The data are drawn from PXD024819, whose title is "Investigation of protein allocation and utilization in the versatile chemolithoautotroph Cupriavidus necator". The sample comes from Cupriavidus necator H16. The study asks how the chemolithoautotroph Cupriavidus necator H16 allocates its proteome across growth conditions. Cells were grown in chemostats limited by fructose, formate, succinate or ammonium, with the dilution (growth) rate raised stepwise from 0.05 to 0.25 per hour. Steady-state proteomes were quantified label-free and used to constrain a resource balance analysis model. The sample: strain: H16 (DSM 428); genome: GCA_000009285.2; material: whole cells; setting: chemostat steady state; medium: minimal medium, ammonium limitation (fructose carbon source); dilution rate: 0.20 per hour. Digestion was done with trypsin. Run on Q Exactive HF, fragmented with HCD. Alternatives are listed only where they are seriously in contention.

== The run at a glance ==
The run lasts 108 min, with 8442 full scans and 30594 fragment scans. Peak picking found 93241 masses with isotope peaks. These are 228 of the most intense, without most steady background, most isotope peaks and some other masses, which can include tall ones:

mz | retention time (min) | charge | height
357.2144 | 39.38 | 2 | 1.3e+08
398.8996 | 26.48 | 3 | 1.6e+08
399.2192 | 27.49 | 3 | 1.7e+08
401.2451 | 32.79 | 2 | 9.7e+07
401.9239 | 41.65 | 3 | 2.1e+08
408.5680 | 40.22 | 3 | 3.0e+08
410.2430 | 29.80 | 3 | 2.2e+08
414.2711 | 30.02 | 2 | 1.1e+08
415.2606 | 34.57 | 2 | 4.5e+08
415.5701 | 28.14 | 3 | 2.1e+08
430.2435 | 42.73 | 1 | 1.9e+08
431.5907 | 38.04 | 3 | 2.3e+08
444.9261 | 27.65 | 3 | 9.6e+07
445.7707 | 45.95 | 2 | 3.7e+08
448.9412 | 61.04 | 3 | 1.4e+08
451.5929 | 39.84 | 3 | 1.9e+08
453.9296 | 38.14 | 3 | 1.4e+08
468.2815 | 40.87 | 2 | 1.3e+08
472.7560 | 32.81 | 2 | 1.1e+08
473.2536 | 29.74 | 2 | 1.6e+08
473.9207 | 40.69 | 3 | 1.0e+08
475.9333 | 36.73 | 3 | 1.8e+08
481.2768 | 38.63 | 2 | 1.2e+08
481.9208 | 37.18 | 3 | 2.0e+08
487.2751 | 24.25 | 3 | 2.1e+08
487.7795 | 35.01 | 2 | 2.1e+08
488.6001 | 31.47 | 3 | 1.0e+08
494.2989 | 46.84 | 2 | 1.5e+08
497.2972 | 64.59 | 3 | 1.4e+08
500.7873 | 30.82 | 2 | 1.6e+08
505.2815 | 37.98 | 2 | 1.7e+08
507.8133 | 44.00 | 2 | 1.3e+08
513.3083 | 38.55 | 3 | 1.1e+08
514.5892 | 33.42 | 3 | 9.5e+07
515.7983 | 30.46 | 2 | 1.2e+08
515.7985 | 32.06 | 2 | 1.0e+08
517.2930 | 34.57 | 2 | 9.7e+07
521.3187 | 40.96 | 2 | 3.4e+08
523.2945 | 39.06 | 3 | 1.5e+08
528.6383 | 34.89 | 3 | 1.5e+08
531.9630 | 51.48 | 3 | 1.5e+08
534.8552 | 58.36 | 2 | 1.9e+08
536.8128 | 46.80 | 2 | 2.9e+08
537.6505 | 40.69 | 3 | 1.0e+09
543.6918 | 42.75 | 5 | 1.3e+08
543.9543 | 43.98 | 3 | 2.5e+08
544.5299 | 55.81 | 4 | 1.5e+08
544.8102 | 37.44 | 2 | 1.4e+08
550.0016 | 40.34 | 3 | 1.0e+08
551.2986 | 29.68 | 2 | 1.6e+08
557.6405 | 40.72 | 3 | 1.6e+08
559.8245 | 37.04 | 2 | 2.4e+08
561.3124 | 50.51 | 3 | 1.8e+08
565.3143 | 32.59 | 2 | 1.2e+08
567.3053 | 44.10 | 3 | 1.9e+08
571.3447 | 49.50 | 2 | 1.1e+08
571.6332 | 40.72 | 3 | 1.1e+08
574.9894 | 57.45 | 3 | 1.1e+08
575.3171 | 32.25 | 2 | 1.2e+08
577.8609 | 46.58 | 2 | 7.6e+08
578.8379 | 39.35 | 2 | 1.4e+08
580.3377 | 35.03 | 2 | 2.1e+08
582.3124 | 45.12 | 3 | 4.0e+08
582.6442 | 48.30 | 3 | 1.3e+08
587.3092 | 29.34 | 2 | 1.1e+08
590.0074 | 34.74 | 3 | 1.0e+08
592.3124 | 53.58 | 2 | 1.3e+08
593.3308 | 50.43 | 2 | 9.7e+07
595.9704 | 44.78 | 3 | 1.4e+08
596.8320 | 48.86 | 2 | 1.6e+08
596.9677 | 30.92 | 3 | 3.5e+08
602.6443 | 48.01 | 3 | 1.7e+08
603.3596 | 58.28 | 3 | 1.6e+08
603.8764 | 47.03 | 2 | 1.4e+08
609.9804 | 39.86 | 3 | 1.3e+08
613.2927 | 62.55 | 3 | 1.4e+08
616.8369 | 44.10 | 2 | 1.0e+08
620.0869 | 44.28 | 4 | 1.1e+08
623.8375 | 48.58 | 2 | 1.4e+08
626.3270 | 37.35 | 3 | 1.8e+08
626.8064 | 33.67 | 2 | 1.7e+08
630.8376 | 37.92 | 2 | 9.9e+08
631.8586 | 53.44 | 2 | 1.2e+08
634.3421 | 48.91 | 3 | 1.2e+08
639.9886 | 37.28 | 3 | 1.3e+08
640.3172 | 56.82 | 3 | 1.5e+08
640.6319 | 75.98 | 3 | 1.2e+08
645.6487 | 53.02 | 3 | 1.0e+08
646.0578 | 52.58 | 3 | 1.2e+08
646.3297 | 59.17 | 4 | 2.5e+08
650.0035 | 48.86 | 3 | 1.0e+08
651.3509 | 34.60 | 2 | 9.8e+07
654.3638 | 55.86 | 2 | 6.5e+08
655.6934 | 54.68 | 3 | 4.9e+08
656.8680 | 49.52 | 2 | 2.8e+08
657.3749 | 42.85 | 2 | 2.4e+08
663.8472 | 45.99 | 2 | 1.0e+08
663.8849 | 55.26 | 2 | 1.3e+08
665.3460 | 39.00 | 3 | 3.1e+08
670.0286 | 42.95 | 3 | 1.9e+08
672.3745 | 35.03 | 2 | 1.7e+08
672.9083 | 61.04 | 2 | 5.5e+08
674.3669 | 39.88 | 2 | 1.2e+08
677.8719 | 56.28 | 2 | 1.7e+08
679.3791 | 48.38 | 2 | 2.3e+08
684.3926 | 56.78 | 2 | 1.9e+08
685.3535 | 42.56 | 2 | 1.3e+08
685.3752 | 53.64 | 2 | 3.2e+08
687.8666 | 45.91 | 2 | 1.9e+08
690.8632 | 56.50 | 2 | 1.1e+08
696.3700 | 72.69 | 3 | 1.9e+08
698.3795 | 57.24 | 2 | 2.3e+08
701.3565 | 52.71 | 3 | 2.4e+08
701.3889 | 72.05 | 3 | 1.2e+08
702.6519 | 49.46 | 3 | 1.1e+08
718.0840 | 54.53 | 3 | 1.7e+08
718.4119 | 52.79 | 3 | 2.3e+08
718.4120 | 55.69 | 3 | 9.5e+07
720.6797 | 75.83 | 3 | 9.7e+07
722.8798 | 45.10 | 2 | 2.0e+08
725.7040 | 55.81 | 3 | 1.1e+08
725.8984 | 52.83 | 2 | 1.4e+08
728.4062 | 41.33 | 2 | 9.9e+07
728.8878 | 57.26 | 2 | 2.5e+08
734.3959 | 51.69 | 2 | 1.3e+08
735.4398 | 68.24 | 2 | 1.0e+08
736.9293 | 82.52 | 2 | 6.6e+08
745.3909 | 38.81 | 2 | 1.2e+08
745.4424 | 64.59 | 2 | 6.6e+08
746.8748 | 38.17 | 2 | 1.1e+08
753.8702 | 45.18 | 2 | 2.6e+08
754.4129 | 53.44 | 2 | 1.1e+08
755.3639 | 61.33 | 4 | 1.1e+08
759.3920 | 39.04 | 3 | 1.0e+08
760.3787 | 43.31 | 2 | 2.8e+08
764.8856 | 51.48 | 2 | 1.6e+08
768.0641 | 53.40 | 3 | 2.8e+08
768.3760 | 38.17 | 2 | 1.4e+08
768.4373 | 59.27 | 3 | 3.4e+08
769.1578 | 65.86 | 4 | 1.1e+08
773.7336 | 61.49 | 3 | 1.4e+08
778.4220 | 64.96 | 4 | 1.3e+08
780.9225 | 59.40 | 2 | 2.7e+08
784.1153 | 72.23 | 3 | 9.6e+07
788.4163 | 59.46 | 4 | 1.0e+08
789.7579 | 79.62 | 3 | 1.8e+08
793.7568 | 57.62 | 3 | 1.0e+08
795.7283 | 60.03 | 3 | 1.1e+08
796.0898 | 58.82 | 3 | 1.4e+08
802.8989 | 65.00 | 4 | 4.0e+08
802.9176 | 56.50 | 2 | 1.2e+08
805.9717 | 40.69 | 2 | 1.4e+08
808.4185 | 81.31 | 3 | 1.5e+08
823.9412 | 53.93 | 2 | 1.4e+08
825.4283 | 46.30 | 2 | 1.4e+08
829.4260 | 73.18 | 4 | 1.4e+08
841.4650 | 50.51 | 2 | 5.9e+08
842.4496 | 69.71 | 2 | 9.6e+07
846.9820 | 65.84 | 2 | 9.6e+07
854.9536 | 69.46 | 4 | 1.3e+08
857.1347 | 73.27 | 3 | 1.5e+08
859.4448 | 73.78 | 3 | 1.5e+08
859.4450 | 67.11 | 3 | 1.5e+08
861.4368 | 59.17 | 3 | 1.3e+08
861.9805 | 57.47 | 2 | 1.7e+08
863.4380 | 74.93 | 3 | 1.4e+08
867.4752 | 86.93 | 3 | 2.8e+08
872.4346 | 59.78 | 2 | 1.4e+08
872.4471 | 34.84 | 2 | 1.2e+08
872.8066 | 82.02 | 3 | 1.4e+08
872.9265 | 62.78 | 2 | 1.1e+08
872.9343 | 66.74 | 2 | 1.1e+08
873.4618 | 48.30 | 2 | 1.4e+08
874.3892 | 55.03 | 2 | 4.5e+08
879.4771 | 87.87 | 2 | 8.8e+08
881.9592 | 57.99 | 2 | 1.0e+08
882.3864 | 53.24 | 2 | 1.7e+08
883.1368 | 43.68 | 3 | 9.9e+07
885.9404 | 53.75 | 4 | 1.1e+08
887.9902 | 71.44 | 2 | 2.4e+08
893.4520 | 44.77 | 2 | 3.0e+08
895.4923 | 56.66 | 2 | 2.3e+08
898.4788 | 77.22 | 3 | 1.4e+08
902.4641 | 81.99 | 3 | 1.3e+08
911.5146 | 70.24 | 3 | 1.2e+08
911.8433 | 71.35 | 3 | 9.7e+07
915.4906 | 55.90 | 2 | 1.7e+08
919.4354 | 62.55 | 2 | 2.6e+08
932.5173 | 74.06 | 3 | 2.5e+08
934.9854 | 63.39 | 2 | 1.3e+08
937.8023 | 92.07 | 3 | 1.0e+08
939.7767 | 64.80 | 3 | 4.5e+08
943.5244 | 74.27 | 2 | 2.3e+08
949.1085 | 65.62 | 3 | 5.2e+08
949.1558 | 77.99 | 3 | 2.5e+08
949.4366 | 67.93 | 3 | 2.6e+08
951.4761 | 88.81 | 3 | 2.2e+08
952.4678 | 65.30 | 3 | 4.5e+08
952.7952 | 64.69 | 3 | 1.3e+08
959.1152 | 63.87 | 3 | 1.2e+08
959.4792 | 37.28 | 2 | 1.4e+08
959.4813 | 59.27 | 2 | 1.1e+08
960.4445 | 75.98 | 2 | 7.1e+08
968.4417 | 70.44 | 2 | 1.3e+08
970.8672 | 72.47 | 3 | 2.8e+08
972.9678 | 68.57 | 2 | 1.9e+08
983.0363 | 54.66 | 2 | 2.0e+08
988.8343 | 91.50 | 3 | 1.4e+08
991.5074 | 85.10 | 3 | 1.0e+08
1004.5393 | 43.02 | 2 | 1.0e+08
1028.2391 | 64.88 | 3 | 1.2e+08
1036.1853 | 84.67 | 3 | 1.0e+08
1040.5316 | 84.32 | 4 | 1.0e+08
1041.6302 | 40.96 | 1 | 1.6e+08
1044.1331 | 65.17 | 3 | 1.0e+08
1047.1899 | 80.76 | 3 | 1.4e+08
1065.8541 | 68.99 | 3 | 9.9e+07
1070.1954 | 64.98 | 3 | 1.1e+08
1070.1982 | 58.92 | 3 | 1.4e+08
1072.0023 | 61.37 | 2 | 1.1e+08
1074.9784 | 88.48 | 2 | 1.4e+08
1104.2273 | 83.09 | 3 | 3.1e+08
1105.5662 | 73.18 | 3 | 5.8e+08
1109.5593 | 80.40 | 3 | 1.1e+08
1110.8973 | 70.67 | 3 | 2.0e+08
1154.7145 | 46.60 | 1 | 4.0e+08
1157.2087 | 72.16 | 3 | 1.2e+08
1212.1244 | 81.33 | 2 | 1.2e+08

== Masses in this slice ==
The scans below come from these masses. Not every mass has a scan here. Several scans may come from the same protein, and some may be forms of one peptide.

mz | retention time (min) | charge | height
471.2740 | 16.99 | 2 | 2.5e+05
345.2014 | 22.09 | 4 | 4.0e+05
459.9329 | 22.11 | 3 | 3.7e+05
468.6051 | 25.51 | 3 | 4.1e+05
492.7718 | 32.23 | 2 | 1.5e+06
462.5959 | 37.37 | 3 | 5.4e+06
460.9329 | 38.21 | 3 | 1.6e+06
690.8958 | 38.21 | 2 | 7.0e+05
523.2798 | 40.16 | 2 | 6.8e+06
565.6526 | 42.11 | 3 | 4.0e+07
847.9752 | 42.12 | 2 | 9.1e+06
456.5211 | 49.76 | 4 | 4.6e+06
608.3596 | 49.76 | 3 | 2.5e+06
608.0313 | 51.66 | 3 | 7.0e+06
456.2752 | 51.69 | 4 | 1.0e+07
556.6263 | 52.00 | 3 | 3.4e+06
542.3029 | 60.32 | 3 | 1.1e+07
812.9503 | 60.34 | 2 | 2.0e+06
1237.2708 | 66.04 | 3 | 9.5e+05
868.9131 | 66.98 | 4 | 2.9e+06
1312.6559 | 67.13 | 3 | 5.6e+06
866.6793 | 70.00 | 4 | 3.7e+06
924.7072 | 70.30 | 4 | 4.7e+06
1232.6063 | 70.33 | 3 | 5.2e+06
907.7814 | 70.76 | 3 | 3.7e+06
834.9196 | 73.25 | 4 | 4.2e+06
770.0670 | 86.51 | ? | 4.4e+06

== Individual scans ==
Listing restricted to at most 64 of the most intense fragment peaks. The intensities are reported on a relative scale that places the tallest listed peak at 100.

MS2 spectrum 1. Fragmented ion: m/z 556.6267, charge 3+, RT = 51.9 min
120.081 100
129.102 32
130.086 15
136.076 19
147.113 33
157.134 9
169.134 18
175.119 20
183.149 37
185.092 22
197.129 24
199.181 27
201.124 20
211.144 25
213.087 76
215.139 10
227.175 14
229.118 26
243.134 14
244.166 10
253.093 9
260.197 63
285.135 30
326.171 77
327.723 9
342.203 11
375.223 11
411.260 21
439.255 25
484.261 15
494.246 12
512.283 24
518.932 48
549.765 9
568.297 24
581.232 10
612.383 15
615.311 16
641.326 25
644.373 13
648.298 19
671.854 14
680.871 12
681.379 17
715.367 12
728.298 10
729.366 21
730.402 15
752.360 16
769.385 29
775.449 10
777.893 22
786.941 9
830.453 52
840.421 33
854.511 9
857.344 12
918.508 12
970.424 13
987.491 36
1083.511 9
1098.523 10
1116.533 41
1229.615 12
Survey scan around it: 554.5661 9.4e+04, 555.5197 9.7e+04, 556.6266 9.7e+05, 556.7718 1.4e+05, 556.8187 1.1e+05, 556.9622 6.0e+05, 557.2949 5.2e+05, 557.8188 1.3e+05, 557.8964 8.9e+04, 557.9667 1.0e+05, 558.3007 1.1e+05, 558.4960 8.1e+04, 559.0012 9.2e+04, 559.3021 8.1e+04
Proposed peptides: {"LPDLIEFAQEHDLK": 0.99}
Protein: 3,4-dihydroxy-2-butanone 4-phosphate synthase (ribBA, Q0K7U0)
Matched peaks: {"imm F": 120.081, "y1-H2O": 129.102, "y1-NH3": 130.086, "y1": 147.113, "a2": 183.149, "internal PD-CO": 185.092, "internal LI-CO": 199.181, "internal DL-CO": 201.124, "b2": 211.144, "internal PD": 213.087, "internal IE-CO": 215.139, "internal LI": 227.175, "internal DL": 229.118, "internal IE": 243.134, "internal HD": 253.093, "y2": 260.197, "b3": 326.171, "internal DLI": 342.203, "y3": 375.223, "a4": 411.260, "b4": 439.255, "y8^2": 494.246, "y4": 512.283, "y13^3": 518.932, "y9-H2O^2": 549.765, "internal PDLIE": 568.297, "y10^2": 615.311, "y5": 641.326, "y11^2": 671.854, "b6": 681.379, "internal PDLIEF": 715.367, "y12^2": 729.366, "y6-NH3": 752.360, "y6": 769.385, "y13^2": 777.893, "y7": 840.421, "y8": 987.491, "y9-H2O": 1098.523, "y9": 1116.533, "y10": 1229.615}

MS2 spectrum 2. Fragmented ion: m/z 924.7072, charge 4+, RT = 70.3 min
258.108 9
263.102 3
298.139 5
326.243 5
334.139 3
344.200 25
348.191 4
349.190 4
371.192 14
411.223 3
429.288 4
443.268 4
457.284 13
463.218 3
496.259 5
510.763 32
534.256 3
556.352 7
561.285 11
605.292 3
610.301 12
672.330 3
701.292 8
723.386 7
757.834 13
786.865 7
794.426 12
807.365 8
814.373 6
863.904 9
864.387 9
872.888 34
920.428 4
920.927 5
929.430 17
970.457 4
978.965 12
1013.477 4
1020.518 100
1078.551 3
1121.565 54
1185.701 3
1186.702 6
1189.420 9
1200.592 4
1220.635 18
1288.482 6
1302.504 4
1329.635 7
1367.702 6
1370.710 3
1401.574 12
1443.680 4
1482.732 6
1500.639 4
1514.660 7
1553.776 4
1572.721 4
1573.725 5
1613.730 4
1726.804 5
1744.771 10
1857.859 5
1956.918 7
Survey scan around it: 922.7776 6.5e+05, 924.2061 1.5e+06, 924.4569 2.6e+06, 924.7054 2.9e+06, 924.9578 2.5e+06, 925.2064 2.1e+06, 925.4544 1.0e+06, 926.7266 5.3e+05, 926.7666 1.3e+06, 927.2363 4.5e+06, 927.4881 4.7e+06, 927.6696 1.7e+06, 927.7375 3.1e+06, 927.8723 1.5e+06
Proposed peptides: {"MVILVDEEDRENEGDLVLAADFVTPEAINFMAK as its M+2 isotope": 0.99}
Protein: 3,4-dihydroxy-2-butanone 4-phosphate synthase (ribBA, Q0K7U0)
Matched peaks: {"internal AAD": 258.108, "internal DF": 263.102, "internal PEA": 298.139, "internal VIL": 326.243, "internal ADF": 334.139, "b3": 344.200, "internal FVT": 348.191, "y3": 349.190, "internal LAAD": 371.192, "internal PEAI": 411.223, "a4": 429.288, "b4": 457.284, "internal DFVT": 463.218, "y4": 496.259, "y9^2": 510.763, "b5": 556.352, "y10^2": 561.285, "y5": 610.301, "y6": 723.386, "b13^2": 786.865, "y7": 794.426, "b15^2": 872.888, "b16-H2O^2": 920.428, "b16-H2O^2 M+1": 920.927, "b16^2": 929.430, "b17-NH3^2": 970.457, "b17^2": 978.965, "y9": 1020.518, "y10": 1121.565, "b10": 1200.592, "y11": 1220.635, "b11": 1329.635, "y12": 1367.702, "b12": 1443.680, "y13": 1482.732, "y14": 1553.776, "b13": 1572.721, "b13 M+1": 1573.725, "b15": 1744.771, "b16": 1857.859, "b17": 1956.918}

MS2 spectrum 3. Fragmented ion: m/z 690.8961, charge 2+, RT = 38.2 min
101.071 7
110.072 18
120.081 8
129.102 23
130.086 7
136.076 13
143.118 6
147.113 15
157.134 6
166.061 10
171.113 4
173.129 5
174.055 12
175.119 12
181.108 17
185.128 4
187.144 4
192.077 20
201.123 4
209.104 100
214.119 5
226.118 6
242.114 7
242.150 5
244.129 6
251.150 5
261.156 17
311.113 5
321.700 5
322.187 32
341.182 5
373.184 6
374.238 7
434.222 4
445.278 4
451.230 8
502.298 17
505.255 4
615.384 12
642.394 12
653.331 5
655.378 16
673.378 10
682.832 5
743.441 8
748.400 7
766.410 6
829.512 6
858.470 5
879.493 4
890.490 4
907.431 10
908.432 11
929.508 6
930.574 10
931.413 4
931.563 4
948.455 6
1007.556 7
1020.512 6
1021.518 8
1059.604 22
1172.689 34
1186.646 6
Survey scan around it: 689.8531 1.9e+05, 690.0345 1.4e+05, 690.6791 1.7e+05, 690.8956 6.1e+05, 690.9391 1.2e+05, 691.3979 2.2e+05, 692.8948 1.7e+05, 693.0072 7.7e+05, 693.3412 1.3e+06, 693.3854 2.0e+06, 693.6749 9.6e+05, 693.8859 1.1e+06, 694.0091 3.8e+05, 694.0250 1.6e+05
Proposed peptides: {"AHLETTIIGALNK": 0.99}
Protein: DNA-binding protein (H16_B1248, Q0K1T6)
Matched peaks: {"imm H": 110.072, "y1-H2O": 129.102, "y1-NH3": 130.086, "internal IG-CO": 143.118, "y1": 147.113, "internal AL-CO": 157.134, "internal IG": 171.113, "a2": 181.108, "internal AL": 185.128, "b2": 209.104, "internal IGA": 242.150, "y2-NH3": 244.129, "internal HL": 251.150, "y2": 261.156, "b3": 322.187, "y3": 374.238, "y4": 445.278, "b4": 451.230, "y5": 502.298, "y6": 615.384, "b6": 653.331, "y12^2": 655.378, "b7-H2O": 748.400, "b7": 766.410, "y8": 829.512, "b8": 879.493, "b10": 1007.556, "y10": 1059.604, "y11": 1172.689}

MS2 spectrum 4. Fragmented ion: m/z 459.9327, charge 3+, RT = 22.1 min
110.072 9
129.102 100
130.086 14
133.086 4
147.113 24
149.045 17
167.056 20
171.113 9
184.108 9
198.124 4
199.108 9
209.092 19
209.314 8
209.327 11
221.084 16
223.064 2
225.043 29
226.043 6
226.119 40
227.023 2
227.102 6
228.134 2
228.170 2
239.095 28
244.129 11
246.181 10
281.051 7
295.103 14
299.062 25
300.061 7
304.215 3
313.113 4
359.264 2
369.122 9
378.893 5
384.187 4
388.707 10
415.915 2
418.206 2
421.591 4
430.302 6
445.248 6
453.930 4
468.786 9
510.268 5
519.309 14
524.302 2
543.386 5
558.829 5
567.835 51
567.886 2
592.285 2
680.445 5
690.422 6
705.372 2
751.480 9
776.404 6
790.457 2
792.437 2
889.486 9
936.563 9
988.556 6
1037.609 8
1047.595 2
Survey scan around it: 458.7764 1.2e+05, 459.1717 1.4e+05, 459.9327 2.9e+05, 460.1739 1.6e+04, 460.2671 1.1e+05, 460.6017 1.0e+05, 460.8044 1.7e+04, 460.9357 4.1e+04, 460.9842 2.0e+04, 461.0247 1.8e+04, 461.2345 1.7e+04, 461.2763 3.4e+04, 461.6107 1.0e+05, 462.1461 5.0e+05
Proposed peptides: {"DKPTGQAHLALVK": 0.99}
Protein: 3,4-dihydroxy-2-butanone 4-phosphate synthase (ribBA, Q0K7U0)
Matched peaks: {"imm H": 110.072, "y1-H2O": 129.102, "y1-NH3": 130.086, "y1": 147.113, "b2-H2O": 226.119, "b2-NH3": 227.102, "y2-H2O": 228.170, "b2": 244.129, "y2": 246.181, "y3": 359.264, "y11^3": 378.893, "internal PTGQ": 384.187, "b8^2": 418.206, "y12^3": 421.591, "y4": 430.302, "precursor-H2O^3": 453.930, "y9^2": 468.786, "b10^2": 510.268, "y10^2": 519.309, "y5": 543.386, "y11-H2O^2": 558.829, "y11^2": 567.835, "internal PTGQAH": 592.285, "y6": 680.445, "y7": 751.480, "y9": 936.563, "y10": 1037.609}

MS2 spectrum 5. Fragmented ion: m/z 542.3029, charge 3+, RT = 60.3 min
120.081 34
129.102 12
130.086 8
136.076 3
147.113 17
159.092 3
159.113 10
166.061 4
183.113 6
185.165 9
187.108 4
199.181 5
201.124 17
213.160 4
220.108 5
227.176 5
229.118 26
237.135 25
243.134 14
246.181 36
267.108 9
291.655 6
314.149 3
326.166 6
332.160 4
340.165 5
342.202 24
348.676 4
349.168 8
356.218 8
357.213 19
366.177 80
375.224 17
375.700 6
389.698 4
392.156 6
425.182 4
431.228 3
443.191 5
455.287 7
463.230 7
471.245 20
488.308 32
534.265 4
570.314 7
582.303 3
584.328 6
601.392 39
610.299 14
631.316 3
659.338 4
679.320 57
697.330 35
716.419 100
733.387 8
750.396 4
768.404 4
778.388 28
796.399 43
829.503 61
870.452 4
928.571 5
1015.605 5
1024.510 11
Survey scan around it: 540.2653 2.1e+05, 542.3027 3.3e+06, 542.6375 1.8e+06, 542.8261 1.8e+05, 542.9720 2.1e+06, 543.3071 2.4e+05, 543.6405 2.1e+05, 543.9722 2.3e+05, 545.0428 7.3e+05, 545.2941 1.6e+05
Proposed peptides: {"VHEPFSVLDLLEVK": 0.99}
Protein: 3,4-dihydroxy-2-butanone 4-phosphate synthase (ribBA, Q0K7U0)
Matched peaks: {"imm F": 120.081, "y1-H2O": 129.102, "y1-NH3": 130.086, "y1": 147.113, "internal SV-CO": 159.113, "internal VL-CO": 185.165, "internal SV": 187.108, "internal LL-CO": 199.181, "internal LD-CO": 201.124, "internal VL": 213.160, "internal LL": 227.176, "internal LD": 229.118, "b2": 237.135, "internal LE": 243.134, "y2": 246.181, "internal HE": 267.108, "internal PFS-H2O": 314.149, "internal PFS": 332.160, "b6-H2O^2": 340.165, "internal LDL": 342.202, "b6^2": 349.168, "internal LLE": 356.218, "y3-H2O": 357.213, "b3": 366.177, "y3": 375.224, "b7-H2O^2": 389.698, "internal PFSV": 431.228, "internal LDLL": 455.287, "b4": 463.230, "internal DLLE": 471.245, "y4": 488.308, "a5": 582.303, "y5": 601.392, "b5": 610.299, "internal PFSVLD": 659.338, "b6-H2O": 679.320, "b6": 697.330, "y6": 716.419, "a7": 768.404, "b7-H2O": 778.388, "b7": 796.399, "y7": 829.503, "y8": 928.571, "y9": 1015.605, "b9": 1024.510}

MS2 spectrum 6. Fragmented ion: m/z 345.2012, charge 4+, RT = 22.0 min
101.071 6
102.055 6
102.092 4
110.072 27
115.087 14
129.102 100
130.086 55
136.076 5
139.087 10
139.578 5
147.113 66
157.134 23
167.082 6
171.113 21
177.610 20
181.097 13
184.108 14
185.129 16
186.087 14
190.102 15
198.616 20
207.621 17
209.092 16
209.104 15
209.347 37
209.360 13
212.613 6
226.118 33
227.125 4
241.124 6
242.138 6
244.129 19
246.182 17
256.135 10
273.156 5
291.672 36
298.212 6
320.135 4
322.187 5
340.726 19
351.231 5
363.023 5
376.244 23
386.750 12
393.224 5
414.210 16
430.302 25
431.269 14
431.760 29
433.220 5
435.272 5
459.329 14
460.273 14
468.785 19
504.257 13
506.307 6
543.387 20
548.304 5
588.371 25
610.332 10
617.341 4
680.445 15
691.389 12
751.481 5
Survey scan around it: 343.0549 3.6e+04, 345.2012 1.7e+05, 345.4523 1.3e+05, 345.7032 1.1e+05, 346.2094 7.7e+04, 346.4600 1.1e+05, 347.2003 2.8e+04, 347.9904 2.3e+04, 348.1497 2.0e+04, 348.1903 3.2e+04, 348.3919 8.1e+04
Same neutral mass as scan 4, at another charge and at about the same time. Recurring here: scan 4's b2, y1, y2, y4, y5, y6, y7 and y9^2.
Proposed peptides: {"DKPTGQAHLALVK": 0.99}
Protein: 3,4-dihydroxy-2-butanone 4-phosphate synthase (ribBA, Q0K7U0)
Matched peaks: {"imm Q": 101.071, "imm H": 110.072, "y1-H2O": 129.102, "y1-NH3": 130.086, "y1": 147.113, "b4-H2O^2": 212.613, "b2-H2O": 226.118, "b5-H2O^2": 241.124, "b2": 244.129, "y2": 246.182, "internal LAL": 298.212, "internal AHL": 322.187, "y6^2": 340.726, "y7^2": 376.244, "internal AHLA": 393.224, "y4": 430.302, "y8-NH3^2": 431.760, "internal HLAL": 435.272, "y9-NH3^2": 460.273, "y9^2": 468.785, "y5": 543.387, "y6": 680.445, "y7": 751.481}

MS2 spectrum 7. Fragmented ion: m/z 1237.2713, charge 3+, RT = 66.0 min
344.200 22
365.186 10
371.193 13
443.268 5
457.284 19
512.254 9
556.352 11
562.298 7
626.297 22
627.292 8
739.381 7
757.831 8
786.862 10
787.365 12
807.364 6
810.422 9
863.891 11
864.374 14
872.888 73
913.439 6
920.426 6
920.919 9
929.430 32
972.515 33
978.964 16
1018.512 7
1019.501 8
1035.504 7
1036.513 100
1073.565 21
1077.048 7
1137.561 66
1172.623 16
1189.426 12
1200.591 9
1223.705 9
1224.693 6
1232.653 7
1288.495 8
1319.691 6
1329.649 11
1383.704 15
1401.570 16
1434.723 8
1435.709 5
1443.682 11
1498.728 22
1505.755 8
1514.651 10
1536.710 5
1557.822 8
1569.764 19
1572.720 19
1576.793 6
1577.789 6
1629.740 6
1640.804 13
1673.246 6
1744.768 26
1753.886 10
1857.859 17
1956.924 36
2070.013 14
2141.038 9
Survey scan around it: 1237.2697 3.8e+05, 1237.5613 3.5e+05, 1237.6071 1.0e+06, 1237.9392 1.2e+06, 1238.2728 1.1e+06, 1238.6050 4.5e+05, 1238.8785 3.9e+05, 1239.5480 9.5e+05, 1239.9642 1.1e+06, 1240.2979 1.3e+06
Proposed peptides: {"MVILVDEEDRENEGDLVLAADFVTPEAINFM[Oxidation]AK": 0.99}
Protein: 3,4-dihydroxy-2-butanone 4-phosphate synthase (ribBA, Q0K7U0)
Matched peaks: {"b3": 344.200, "y3": 365.186, "internal LAAD": 371.193, "b4": 457.284, "y4": 512.254, "b5": 556.352, "y5-CH4SO": 562.298, "y5": 626.297, "y6": 739.381, "b13^2": 786.862, "b13^2 M+1": 787.365, "y7": 810.422, "b15-H2O^2": 863.891, "b15-NH3^2": 864.374, "b15^2": 872.888, "b16-H2O^2": 920.426, "b16-NH3^2": 920.919, "b16^2": 929.430, "y9-CH4SO": 972.515, "b17^2": 978.964, "y9-H2O": 1018.512, "b18^2": 1035.504, "y9": 1036.513, "y10-CH4SO": 1073.565, "y10": 1137.561, "b10": 1200.591, "y12-CH4SO": 1319.691, "y12": 1383.704, "y13-CH4SO": 1434.723, "b12": 1443.682, "y13": 1498.728, "y14-CH4SO": 1505.755, "y14": 1569.764, "b13": 1572.720, "y15-CH4SO": 1576.793, "y15-CH4SO M+1": 1577.789, "b14": 1629.740, "y15": 1640.804, "b15": 1744.768, "y16": 1753.886, "b16": 1857.859, "b17": 1956.924, "b18": 2070.013, "b19": 2141.038}

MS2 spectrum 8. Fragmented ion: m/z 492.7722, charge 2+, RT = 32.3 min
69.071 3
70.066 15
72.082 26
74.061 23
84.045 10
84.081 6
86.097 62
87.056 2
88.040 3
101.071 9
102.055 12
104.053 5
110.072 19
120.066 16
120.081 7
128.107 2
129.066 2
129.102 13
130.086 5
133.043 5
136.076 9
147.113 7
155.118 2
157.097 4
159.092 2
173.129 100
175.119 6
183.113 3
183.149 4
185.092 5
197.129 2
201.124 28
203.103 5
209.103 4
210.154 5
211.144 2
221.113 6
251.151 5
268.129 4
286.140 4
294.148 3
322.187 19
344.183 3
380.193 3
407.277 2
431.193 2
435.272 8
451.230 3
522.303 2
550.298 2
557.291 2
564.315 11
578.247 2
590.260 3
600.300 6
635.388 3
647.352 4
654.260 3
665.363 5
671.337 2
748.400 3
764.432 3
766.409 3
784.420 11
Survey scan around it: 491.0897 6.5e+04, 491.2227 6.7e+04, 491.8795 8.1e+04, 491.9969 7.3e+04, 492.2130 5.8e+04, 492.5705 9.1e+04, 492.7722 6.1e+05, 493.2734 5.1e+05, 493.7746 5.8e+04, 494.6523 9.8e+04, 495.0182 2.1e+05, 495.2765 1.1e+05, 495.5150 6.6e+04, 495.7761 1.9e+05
Proposed peptides: {"TVLAHLETT": 0.99}
Protein: DNA-binding protein (H16_B1248, Q0K1T6)
Matched peaks: {"imm V": 72.082, "a1": 74.061, "imm E-H2O": 84.045, "imm L/I": 86.097, "y1-H2O": 102.055, "imm H": 110.072, "y1": 120.066, "a2": 173.129, "b2-H2O": 183.113, "b2": 201.124, "y2-H2O": 203.103, "internal AH": 209.103, "y2": 221.113, "internal HL": 251.151, "internal LAH": 322.187, "internal LET": 344.183, "internal HLE": 380.193, "internal LAHL": 435.272, "internal AHLE": 451.230, "b5": 522.303, "y5": 600.300, "b6": 635.388, "y6": 671.337, "b7": 764.432, "y7-H2O": 766.409, "y7": 784.420}

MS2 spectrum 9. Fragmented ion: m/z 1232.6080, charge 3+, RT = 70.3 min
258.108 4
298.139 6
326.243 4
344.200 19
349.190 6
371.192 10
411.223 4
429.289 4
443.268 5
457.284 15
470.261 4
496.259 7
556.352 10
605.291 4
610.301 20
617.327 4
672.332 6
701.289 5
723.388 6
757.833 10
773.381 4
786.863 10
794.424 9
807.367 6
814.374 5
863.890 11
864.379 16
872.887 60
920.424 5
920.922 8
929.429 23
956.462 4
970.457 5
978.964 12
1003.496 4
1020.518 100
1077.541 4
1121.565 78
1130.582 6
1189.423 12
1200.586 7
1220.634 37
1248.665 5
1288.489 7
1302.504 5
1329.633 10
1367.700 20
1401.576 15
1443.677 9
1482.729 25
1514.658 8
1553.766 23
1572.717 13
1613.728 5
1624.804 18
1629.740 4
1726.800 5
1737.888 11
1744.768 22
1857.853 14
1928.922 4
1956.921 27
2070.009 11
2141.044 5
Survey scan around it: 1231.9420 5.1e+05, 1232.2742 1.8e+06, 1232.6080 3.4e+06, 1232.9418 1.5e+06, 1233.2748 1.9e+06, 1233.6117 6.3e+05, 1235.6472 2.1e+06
Proposed peptides: {"MVILVDEEDRENEGDLVLAADFVTPEAINFMAK as its M+2 isotope": 0.99}
Protein: 3,4-dihydroxy-2-butanone 4-phosphate synthase (ribBA, Q0K7U0)
Matched peaks: {"internal AAD": 258.108, "internal PEA": 298.139, "internal VIL": 326.243, "b3": 344.200, "y3": 349.190, "internal LAAD": 371.192, "internal PEAI": 411.223, "a4": 429.289, "b4": 457.284, "y4": 496.259, "b5": 556.352, "y5": 610.301, "internal PEAINF": 672.332, "y6": 723.388, "b13^2": 786.863, "y7": 794.424, "b15-H2O^2": 863.890, "b15-NH3^2": 864.379, "b15^2": 872.887, "b16-H2O^2": 920.424, "b16-NH3^2": 920.922, "b16^2": 929.429, "b17-NH3^2": 970.457, "b17^2": 978.964, "y9-NH3": 1003.496, "y9": 1020.518, "y10": 1121.565, "b10": 1200.586, "y11": 1220.634, "b11": 1329.633, "y12": 1367.700, "b12": 1443.677, "y13": 1482.729, "y14": 1553.766, "b13": 1572.717, "y15": 1624.804, "b14": 1629.740, "y16": 1737.888, "b15": 1744.768, "b16": 1857.853, "a17": 1928.922, "b17": 1956.921, "b18": 2070.009, "b19": 2141.044}

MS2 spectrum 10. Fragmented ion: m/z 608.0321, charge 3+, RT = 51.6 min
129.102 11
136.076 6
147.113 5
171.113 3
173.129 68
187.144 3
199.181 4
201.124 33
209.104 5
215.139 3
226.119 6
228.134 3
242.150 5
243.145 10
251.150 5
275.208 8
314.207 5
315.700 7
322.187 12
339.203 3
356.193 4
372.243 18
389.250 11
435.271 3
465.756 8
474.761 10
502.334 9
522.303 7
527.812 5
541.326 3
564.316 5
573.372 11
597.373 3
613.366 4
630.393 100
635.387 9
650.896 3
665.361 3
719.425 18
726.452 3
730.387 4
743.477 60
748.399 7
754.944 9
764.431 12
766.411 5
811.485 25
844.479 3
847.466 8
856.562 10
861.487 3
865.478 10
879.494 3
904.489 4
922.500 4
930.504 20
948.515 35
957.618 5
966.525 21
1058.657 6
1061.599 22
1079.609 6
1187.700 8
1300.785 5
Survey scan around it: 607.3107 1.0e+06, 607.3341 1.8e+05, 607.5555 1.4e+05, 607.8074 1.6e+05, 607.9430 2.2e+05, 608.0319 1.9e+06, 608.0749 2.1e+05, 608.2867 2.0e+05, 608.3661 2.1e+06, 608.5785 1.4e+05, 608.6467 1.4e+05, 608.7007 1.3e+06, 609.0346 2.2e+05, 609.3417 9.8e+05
Against scan 8, the neutral mass is about 837.54 Da heavier. Shared peaks include scan 8's b2, b5, b6 and b7. Moved by the same mass: scan 8's y2 to 1058.657 (y10 here).
Proposed peptides: {"TVLAHLETTIIGALNKK": 0.99}
Protein: DNA-binding protein (H16_B1248, Q0K1T6)
Matched peaks: {"y1-H2O": 129.102, "y1": 147.113, "internal IG": 171.113, "a2": 173.129, "internal TI-CO": 187.144, "b2": 201.124, "internal AH": 209.104, "internal TI": 215.139, "internal LN": 228.134, "internal IGA": 242.150, "internal NK": 243.145, "internal HL": 251.150, "y2": 275.208, "b3": 314.207, "y6^2": 315.700, "internal LAH": 322.187, "internal GALN": 356.193, "y7^2": 372.243, "y3": 389.250, "internal LAHL": 435.271, "b9-H2O^2": 474.761, "y4": 502.334, "b5": 522.303, "y15^3": 541.326, "y5": 573.372, "y6-NH3": 613.366, "y6": 630.393, "b6": 635.387, "y12^2": 650.896, "y13^2": 719.425, "y7-NH3": 726.452, "y7": 743.477, "y14^2": 754.944, "b7": 764.431, "y15^2": 811.485, "b8-H2O": 847.466, "y8": 856.562, "b8": 865.478, "b9-H2O": 948.515, "b9": 966.525, "y10": 1058.657, "b10-H2O": 1061.599, "b10": 1079.609, "y11": 1187.700, "y12": 1300.785}

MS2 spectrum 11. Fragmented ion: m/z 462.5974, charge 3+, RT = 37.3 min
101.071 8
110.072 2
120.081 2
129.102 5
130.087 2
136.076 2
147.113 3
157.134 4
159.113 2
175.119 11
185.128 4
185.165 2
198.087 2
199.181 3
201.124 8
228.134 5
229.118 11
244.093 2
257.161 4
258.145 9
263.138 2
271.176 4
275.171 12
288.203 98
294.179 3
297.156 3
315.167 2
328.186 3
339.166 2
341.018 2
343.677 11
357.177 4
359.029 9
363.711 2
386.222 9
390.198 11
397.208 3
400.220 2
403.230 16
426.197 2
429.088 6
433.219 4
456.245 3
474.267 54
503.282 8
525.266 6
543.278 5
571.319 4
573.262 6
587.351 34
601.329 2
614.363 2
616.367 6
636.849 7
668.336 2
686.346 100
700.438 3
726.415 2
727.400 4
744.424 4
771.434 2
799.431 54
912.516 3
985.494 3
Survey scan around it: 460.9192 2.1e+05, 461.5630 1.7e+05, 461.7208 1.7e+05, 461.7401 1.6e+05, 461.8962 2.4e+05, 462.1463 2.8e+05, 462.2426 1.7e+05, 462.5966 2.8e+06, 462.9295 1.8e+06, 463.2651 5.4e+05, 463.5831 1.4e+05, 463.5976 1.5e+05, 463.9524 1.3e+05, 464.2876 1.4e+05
Proposed peptides: {"IARTEDIIADIR": 0.99}
Protein: 3,4-dihydroxy-2-butanone 4-phosphate synthase (ribBA, Q0K7U0)
Matched peaks: {"a2": 157.134, "y1": 175.119, "b2": 185.128, "internal DI-CO": 201.124, "internal DI": 229.118, "y2-NH3": 271.176, "y2": 288.203, "y5^2": 294.179, "b6^2": 343.677, "b7^2": 400.220, "y3": 403.230, "y4": 474.267, "b5": 571.319, "y5": 587.351, "y10^2": 601.329, "y11^2": 636.849, "b6-H2O": 668.336, "b6": 686.346, "y6": 700.438, "a7": 771.434, "b7": 799.431, "b8": 912.516}

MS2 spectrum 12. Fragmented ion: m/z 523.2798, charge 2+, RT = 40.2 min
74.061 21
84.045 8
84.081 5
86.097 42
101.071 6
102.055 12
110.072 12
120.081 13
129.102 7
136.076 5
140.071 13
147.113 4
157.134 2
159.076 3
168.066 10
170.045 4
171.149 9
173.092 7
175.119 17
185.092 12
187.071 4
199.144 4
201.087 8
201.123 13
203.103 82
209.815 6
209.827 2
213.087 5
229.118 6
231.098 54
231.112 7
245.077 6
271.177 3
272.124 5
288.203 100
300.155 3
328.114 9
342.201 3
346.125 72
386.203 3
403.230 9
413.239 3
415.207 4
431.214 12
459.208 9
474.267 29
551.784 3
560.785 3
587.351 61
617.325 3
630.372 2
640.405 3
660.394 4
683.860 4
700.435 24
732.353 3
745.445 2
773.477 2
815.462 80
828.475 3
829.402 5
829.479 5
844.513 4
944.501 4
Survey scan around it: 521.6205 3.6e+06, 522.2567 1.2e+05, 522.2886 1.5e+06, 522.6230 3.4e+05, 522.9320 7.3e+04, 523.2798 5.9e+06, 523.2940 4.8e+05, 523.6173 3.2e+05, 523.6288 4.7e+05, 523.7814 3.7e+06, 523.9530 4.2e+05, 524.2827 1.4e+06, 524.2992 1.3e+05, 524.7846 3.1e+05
Compared with scan 11, the neutral mass is about 340.23 Da lighter. The peaks in common include that scan's y1, y2, y3, y4, y5 and y6. Shifted by that mass: that scan's b5 to 231.098 (b2 here), b6 to 346.125 (b3 here), b7 to 459.208 (b4 here).
Proposed peptides: {"TEDIIADIR": 0.99}
Protein: 3,4-dihydroxy-2-butanone 4-phosphate synthase (ribBA, Q0K7U0)
Matched peaks: {"a1": 74.061, "imm E-H2O": 84.045, "imm L/I": 86.097, "imm E": 102.055, "internal AD-CO": 159.076, "y1": 175.119, "internal AD": 187.071, "internal DI-CO": 201.123, "a2": 203.103, "b2-H2O": 213.087, "internal DI": 229.118, "b2": 231.098, "internal ED": 245.077, "y2-NH3": 271.177, "y2": 288.203, "internal IAD": 300.155, "b3-H2O": 328.114, "internal DII": 342.201, "b3": 346.125, "y3-NH3": 386.203, "y3": 403.230, "internal DIIA": 413.239, "a4": 431.214, "b4": 459.208, "y4": 474.267, "y5": 587.351, "y6": 700.435, "y7": 815.462, "y8": 944.501}
Likely interfering peptide: VKIEVAVPDDVVER, 3+, precursor 523.29. Ions: y5 617.325, b6 640.405, y6 732.353, y7 829.402

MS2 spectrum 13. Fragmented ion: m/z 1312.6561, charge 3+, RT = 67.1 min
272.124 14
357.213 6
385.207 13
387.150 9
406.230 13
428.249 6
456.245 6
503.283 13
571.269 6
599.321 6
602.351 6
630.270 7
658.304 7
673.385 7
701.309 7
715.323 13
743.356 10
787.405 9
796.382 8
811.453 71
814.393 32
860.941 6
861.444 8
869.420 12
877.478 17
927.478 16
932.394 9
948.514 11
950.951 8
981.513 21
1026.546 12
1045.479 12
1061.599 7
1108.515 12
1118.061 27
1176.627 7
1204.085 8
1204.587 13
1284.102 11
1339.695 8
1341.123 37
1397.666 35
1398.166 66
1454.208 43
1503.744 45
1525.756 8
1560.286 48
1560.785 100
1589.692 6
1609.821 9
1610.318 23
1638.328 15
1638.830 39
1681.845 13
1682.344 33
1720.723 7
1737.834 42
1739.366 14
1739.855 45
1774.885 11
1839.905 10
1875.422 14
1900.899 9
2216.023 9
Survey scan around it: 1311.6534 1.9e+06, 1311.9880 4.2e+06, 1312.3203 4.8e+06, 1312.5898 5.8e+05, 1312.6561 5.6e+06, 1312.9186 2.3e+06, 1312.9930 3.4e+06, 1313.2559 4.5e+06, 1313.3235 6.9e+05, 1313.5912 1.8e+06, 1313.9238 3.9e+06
Proposed peptides: {"AIAEADSGVIVLLNC[Carbamidomethyl]GDSADQLFTQFSALDAPQSRPR as its M+3 isotope": 0.99}
Protein: 3,4-dihydroxy-2-butanone 4-phosphate synthase (ribBA, Q0K7U0)
Matched peaks: {"internal AEA": 272.124, "a4": 357.213, "b4": 385.207, "internal AEAD": 387.150, "y7^2": 406.230, "a5": 428.249, "b5": 456.245, "b6": 571.269, "y11^2": 599.321, "b7": 658.304, "b8": 715.323, "y14^2": 787.405, "b9-H2O": 796.382, "y7": 811.453, "b9": 814.393, "y15^2": 860.941, "y15^2 M+1": 861.444, "b10": 927.478, "y17^2": 981.513, "b11": 1026.546, "y20^2": 1118.061, "y22^2": 1204.085, "y22^2 M+1": 1204.587, "y23^2": 1284.102, "y24^2": 1341.123, "y25^2": 1397.666, "y25^2 M+1": 1398.166, "y26^2": 1454.208, "y27^2": 1503.744, "y28^2": 1560.286, "y28^2 M+1": 1560.785, "y29^2": 1609.821, "y29^2 M+1": 1610.318, "y30^2": 1638.328, "y30^2 M+1": 1638.830, "y31^2": 1681.845, "y31^2 M+1": 1682.344, "y32^2": 1739.366, "y32^2 M+1": 1739.855, "y33^2": 1774.885}

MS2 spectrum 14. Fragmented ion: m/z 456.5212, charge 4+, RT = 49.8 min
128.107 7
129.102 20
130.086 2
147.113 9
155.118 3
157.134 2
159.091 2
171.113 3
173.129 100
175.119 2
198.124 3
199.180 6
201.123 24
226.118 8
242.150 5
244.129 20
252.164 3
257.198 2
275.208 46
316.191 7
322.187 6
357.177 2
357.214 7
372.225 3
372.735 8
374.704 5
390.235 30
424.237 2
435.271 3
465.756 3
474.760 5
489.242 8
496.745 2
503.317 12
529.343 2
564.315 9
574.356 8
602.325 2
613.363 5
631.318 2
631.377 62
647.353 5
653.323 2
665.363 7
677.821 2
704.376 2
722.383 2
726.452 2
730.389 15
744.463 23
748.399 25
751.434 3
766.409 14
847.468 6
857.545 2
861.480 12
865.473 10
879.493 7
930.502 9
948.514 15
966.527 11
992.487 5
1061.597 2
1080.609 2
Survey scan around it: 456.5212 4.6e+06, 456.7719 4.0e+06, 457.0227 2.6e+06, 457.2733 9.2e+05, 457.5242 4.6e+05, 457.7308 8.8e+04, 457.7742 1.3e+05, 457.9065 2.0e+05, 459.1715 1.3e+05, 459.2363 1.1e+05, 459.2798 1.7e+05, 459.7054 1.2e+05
Against scan 10, the neutral mass is about 0.98 Da heavier. The peaks in common include that scan's b2, b8, b9, y1 and y2. Moved by the same mass, divided by the ion's charge: that scan's y3 to 390.235, y4 to 503.317, y5 to 574.356, y6 to 631.377, y6^2 to 316.191.
Proposed peptides: {"TVLAHLETTIIGALN[Deamidated]KK": 0.99}
Protein: DNA-binding protein (H16_B1248, Q0K1T6)
Matched peaks: {"y1-H2O": 129.102, "y1-NH3": 130.086, "y1": 147.113, "internal IG": 171.113, "a2": 173.129, "b2": 201.123, "internal IGA": 242.150, "internal N[Deamidated]K": 244.129, "y4^2": 252.164, "y2-H2O": 257.198, "y2": 275.208, "y6^2": 316.191, "internal LAH": 322.187, "internal GALN[Deamidated]": 357.177, "internal LN[Deamidated]K": 357.214, "y3-H2O": 372.225, "y7^2": 372.735, "y3": 390.235, "b8-H2O^2": 424.237, "internal LAHL": 435.271, "b9-H2O^2": 474.760, "y4": 503.317, "y5": 574.356, "y6": 631.377, "y7": 744.463, "b8-H2O": 847.468, "y8": 857.545, "b8": 865.473, "b9-H2O": 948.514, "b9": 966.527, "b10-H2O": 1061.597}

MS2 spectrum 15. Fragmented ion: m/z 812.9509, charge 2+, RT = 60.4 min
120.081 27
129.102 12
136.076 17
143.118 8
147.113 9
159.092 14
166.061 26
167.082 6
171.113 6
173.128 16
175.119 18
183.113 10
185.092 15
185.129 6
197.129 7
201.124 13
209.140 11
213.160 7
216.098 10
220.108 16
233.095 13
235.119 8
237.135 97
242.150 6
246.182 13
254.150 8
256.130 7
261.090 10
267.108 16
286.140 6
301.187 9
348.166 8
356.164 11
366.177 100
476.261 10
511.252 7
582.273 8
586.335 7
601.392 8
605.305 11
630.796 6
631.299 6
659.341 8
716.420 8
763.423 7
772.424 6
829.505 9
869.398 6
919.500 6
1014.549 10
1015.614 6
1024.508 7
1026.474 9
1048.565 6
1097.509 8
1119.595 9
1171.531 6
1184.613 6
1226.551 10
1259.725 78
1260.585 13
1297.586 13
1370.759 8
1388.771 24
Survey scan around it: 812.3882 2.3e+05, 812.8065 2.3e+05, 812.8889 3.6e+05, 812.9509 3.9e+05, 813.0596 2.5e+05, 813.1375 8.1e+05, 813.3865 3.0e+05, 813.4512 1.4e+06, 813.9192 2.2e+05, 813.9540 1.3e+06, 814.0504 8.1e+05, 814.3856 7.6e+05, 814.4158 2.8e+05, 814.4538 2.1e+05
The same neutral mass as scan 5, in a different charge state and at about the same time. The peaks in common include scan 5's b3, b9, y1, y2, y5, y6, y7 and y9.
Proposed peptides: {"VHEPFSVLDLLEVK": 0.99}
Protein: 3,4-dihydroxy-2-butanone 4-phosphate synthase (ribBA, Q0K7U0)
Matched peaks: {"imm F": 120.081, "y1-H2O": 129.102, "y1": 147.113, "a2": 209.140, "internal VL": 213.160, "b2": 237.135, "y2": 246.182, "internal HE": 267.108, "b3-H2O": 348.166, "b3": 366.177, "y5": 601.392, "internal PFSVLD": 659.341, "y6": 716.420, "y13^2": 763.423, "y7": 829.505, "y9": 1015.614, "b9": 1024.508, "y11": 1259.725, "y12-H2O": 1370.759, "y12": 1388.771}
Likely interfering peptide: TGGIAEDLTWEMFR, 2+, precursor 813.38. Ions: y1 175.119, b3 216.098, y4 582.273, y6 869.398, y8 1097.509, y9 1226.551, y10 1297.586

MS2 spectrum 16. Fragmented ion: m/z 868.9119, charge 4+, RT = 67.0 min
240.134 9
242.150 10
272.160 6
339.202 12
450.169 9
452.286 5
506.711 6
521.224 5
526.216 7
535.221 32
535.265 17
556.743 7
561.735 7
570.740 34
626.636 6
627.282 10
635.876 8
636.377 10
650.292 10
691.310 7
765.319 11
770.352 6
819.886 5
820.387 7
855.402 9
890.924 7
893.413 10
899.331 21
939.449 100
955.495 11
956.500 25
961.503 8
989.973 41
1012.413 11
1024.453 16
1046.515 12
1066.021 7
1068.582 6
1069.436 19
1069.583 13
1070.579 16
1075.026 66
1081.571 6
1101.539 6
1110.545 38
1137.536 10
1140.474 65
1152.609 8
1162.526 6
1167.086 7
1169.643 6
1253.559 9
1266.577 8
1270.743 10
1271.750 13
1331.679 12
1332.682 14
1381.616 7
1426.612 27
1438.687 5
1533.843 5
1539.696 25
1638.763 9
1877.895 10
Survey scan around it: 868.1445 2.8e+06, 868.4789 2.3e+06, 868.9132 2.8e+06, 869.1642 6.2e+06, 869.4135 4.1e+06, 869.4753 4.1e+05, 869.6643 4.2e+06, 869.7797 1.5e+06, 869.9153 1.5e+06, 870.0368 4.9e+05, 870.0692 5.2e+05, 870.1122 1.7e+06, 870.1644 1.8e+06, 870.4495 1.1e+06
Proposed peptides: {"AGHTEAGC[Carbamidomethyl]DLGALAGLTPAAVIC[Carbamidomethyl]EIMKDDGTMAR": 0.99}
Protein: 3,4-dihydroxy-2-butanone 4-phosphate synthase (ribBA, Q0K7U0)
Matched peaks: {"internal PAA": 240.134, "internal LGA": 242.150, "internal GLT": 272.160, "internal PAAV": 339.202, "b9^2": 450.169, "internal PAAVI": 452.286, "b10^2": 506.711, "b11-H2O^2": 526.216, "b11^2": 535.221, "y5": 535.265, "b12-H2O^2": 561.735, "b12^2": 570.740, "y17^3": 626.636, "b13^2": 627.282, "y6": 650.292, "b15^2": 691.310, "y7": 765.319, "y13^2": 770.352, "y14^2": 819.886, "y14^2 M+1": 820.387, "y15^2": 855.402, "y16^2": 890.924, "y8": 893.413, "b9": 899.331, "y17^2": 939.449, "y18^2": 989.973, "b10": 1012.413, "y9": 1024.453, "y19^2": 1046.515, "y20-H2O^2": 1066.021, "b11": 1069.436, "y20^2": 1075.026, "y21-H2O^2": 1101.539, "y21^2": 1110.545, "y10": 1137.536, "b12": 1140.474, "y22^2": 1167.086, "b13": 1253.559, "y11": 1266.577, "b15": 1381.616, "y12": 1426.612, "y13": 1539.696, "y14": 1638.763, "y17": 1877.895}

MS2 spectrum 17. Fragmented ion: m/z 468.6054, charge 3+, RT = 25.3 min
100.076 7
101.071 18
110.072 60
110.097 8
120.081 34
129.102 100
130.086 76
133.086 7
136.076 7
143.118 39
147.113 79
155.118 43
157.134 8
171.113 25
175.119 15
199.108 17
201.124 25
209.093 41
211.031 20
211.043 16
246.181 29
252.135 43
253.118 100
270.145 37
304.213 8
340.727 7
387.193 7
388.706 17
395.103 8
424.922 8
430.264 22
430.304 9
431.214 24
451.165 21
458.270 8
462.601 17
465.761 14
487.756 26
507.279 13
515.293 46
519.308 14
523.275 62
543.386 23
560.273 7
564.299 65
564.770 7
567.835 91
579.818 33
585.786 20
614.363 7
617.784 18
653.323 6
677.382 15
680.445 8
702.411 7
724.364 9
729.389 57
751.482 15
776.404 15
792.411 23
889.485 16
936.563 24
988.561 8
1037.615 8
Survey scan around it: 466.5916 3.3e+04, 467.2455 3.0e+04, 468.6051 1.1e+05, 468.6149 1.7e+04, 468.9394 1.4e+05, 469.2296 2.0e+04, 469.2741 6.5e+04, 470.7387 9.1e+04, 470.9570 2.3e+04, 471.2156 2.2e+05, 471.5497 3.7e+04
Against scan 4, the neutral mass is about 26.02 Da heavier. Recurring here: scan 4's y4, y5, y6, y7, y9, y10, y10^2 and y11^2. Shifted by that mass, divided by the ion's charge: scan 4's b2 to 270.145, b8^2 to 431.214, b10^2 to 523.275.
Proposed peptides: {"[Delta:H(2)C(2)]-DKPTGQAHLALVK": 0.80, "something unlisted": 0.20}
Protein: 3,4-dihydroxy-2-butanone 4-phosphate synthase (ribBA, Q0K7U0), if the peptide is right
Matched peaks: {"imm Q": 101.071, "imm H": 110.072, "y1-H2O": 129.102, "y1-NH3": 130.086, "y1": 147.113, "internal PT-CO": 171.113, "internal PT": 199.108, "y2": 246.181, "b2-H2O": 252.135, "b2-NH3": 253.118, "b2": 270.145, "y6^2": 340.727, "y4": 430.304, "b8^2": 431.214, "precursor-H2O^3": 462.601, "b9^2": 487.756, "y10^2": 519.308, "b10^2": 523.275, "y5": 543.386, "y11^2": 567.835, "b11^2": 579.818, "b6": 653.323, "y6": 680.445, "b7": 724.364, "y7": 751.482, "y9": 936.563, "y10": 1037.615}

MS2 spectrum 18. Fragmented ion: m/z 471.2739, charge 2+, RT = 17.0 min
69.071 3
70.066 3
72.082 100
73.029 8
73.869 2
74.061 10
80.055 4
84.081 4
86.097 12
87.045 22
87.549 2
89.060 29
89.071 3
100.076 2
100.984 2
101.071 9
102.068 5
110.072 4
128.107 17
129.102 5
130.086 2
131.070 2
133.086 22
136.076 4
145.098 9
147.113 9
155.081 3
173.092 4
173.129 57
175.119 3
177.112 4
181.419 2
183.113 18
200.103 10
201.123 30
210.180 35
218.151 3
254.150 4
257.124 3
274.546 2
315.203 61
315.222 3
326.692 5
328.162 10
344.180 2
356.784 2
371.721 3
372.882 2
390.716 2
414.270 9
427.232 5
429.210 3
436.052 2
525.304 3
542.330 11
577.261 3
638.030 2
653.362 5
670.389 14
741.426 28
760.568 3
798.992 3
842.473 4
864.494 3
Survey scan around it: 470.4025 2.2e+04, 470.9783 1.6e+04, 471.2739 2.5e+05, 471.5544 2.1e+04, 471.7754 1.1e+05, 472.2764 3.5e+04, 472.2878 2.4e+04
Proposed peptides: {"VTAQQVPAK": 0.99}
Protein: DNA-binding protein (H16_B1248, Q0K1T6)
Matched peaks: {"imm P": 70.066, "imm V": 72.082, "imm T": 74.061, "imm K-NH3": 84.081, "imm Q": 101.071, "y1-H2O": 129.102, "y1-NH3": 130.086, "internal TA-CO": 145.098, "y1": 147.113, "internal TA-H2O": 155.081, "internal TA": 173.092, "a2": 173.129, "b2-H2O": 183.113, "internal AQ": 200.103, "b2": 201.123, "y2": 218.151, "b3-H2O": 254.150, "internal QQ": 257.124, "y3": 315.203, "internal AQQ": 328.162, "y4": 414.270, "internal AQQV": 427.232, "internal TAQQ": 429.210, "y5-NH3": 525.304, "y5": 542.330, "y6-NH3": 653.362, "y6": 670.389, "y7": 741.426, "y8": 842.473}

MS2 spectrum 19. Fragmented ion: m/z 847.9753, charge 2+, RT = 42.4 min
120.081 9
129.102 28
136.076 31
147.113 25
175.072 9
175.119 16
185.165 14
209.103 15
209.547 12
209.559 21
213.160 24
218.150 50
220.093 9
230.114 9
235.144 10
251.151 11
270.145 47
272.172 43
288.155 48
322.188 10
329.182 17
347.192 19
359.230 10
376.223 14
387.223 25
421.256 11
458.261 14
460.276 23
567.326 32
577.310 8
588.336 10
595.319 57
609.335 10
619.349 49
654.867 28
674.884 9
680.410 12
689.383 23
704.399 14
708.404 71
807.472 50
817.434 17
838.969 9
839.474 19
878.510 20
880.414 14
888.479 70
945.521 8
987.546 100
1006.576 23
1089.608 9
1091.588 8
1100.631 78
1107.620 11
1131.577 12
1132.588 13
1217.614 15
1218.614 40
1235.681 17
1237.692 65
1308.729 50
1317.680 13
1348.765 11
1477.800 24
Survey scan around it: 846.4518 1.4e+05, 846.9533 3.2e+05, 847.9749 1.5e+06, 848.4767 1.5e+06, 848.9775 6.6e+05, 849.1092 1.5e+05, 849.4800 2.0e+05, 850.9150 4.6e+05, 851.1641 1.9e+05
Proposed peptides: {"SSLVAHLVAQTQLEAK": 0.99}
Protein: DNA-binding protein (H16_B1248, Q0K1T6)
Matched peaks: {"y1-H2O": 129.102, "y1": 147.113, "b2": 175.072, "internal LV-CO": 185.165, "internal AH": 209.103, "internal LV": 213.160, "y2": 218.150, "internal QT": 230.114, "internal HL": 251.151, "b3-H2O": 270.145, "b3": 288.155, "internal AHL": 322.188, "y3-H2O": 329.182, "y3": 347.192, "a4": 359.230, "b4": 387.223, "internal LVAH": 421.256, "b5": 458.261, "y4": 460.276, "a6": 567.326, "b6-H2O": 577.310, "y5": 588.336, "b6": 595.319, "b12-H2O^2": 609.335, "y11^2": 619.349, "y12^2": 654.867, "b13^2": 674.884, "a7": 680.410, "y6": 689.383, "y13^2": 704.399, "b7": 708.404, "b8": 807.472, "y7": 817.434, "precursor-H2O^2": 838.969, "precursor-H2O^2 M+1": 839.474, "b9": 878.510, "y8": 888.479, "y9": 987.546, "b10": 1006.576, "b11-H2O": 1089.608, "y10": 1100.631, "b11": 1107.620, "b12": 1235.681, "y11": 1237.692, "y12": 1308.729, "b13": 1348.765, "b14": 1477.800}

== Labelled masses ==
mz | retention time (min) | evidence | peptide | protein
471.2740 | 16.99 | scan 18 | VTAQQVPAK | DNA-binding protein (Q0K1T6)
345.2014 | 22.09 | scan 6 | DKPTGQAHLALVK | ribBA
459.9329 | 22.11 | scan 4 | DKPTGQAHLALVK | ribBA
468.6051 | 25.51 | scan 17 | [Delta:H(2)C(2)]-DKPTGQAHLALVK (uncertain) | ribBA, if the peptide is right
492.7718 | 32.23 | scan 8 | TVLAHLETT | DNA-binding protein (Q0K1T6)
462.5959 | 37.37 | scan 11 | IARTEDIIADIR | ribBA
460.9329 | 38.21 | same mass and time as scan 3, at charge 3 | AHLETTIIGALNK | DNA-binding protein (Q0K1T6)
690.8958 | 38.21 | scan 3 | AHLETTIIGALNK | DNA-binding protein (Q0K1T6)
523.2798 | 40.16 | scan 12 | TEDIIADIR | ribBA
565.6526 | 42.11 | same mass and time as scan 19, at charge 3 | SSLVAHLVAQTQLEAK | DNA-binding protein (Q0K1T6)
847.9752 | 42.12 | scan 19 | SSLVAHLVAQTQLEAK | DNA-binding protein (Q0K1T6)
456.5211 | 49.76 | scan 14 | TVLAHLETTIIGALN[Deamidated]KK | DNA-binding protein (Q0K1T6)
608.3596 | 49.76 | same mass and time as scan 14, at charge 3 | TVLAHLETTIIGALN[Deamidated]KK | DNA-binding protein (Q0K1T6)
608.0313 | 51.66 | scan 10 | TVLAHLETTIIGALNKK | DNA-binding protein (Q0K1T6)
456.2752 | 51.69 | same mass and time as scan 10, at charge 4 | TVLAHLETTIIGALNKK | DNA-binding protein (Q0K1T6)
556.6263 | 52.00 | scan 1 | LPDLIEFAQEHDLK | ribBA
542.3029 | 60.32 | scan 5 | VHEPFSVLDLLEVK | ribBA
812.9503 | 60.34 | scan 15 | VHEPFSVLDLLEVK | ribBA
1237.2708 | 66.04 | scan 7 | MVILVDEEDRENEGDLVLAADFVTPEAINFM[Oxidation]AK | ribBA
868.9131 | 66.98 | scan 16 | AGHTEAGC[Carbamidomethyl]DLGALAGLTPAAVIC[Carbamidomethyl]EIMKDDGTMAR | ribBA
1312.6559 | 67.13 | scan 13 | AIAEADSGVIVLLNC[Carbamidomethyl]GDSADQLFTQFSALDAPQSRPR as its M+3 isotope | ribBA
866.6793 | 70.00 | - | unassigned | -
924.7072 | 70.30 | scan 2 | MVILVDEEDRENEGDLVLAADFVTPEAINFMAK as its M+2 isotope | ribBA
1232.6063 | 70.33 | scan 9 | MVILVDEEDRENEGDLVLAADFVTPEAINFMAK as its M+2 isotope | ribBA
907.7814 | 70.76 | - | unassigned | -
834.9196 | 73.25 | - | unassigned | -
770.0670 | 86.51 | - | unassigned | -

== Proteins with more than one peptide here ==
- Scans 1, 2, 4, 5, 6, 7, 9, 11, 12, 13, 15 and 16: 8 peptides of 3,4-dihydroxy-2-butanone 4-phosphate synthase (ribBA, Q0K7U0). These scans cover residues 45-56, 60-92, 183-230, 270-282, 295-308 and 322-358 of its 411 residues. Scan 17 may belong here too.
- Scans 3, 8, 10, 14, 18 and 19: 5 peptides of DNA-binding protein (H16_B1248, Q0K1T6). These scans cover residues 58-73, 77-93 and 106-114 of its 152 residues.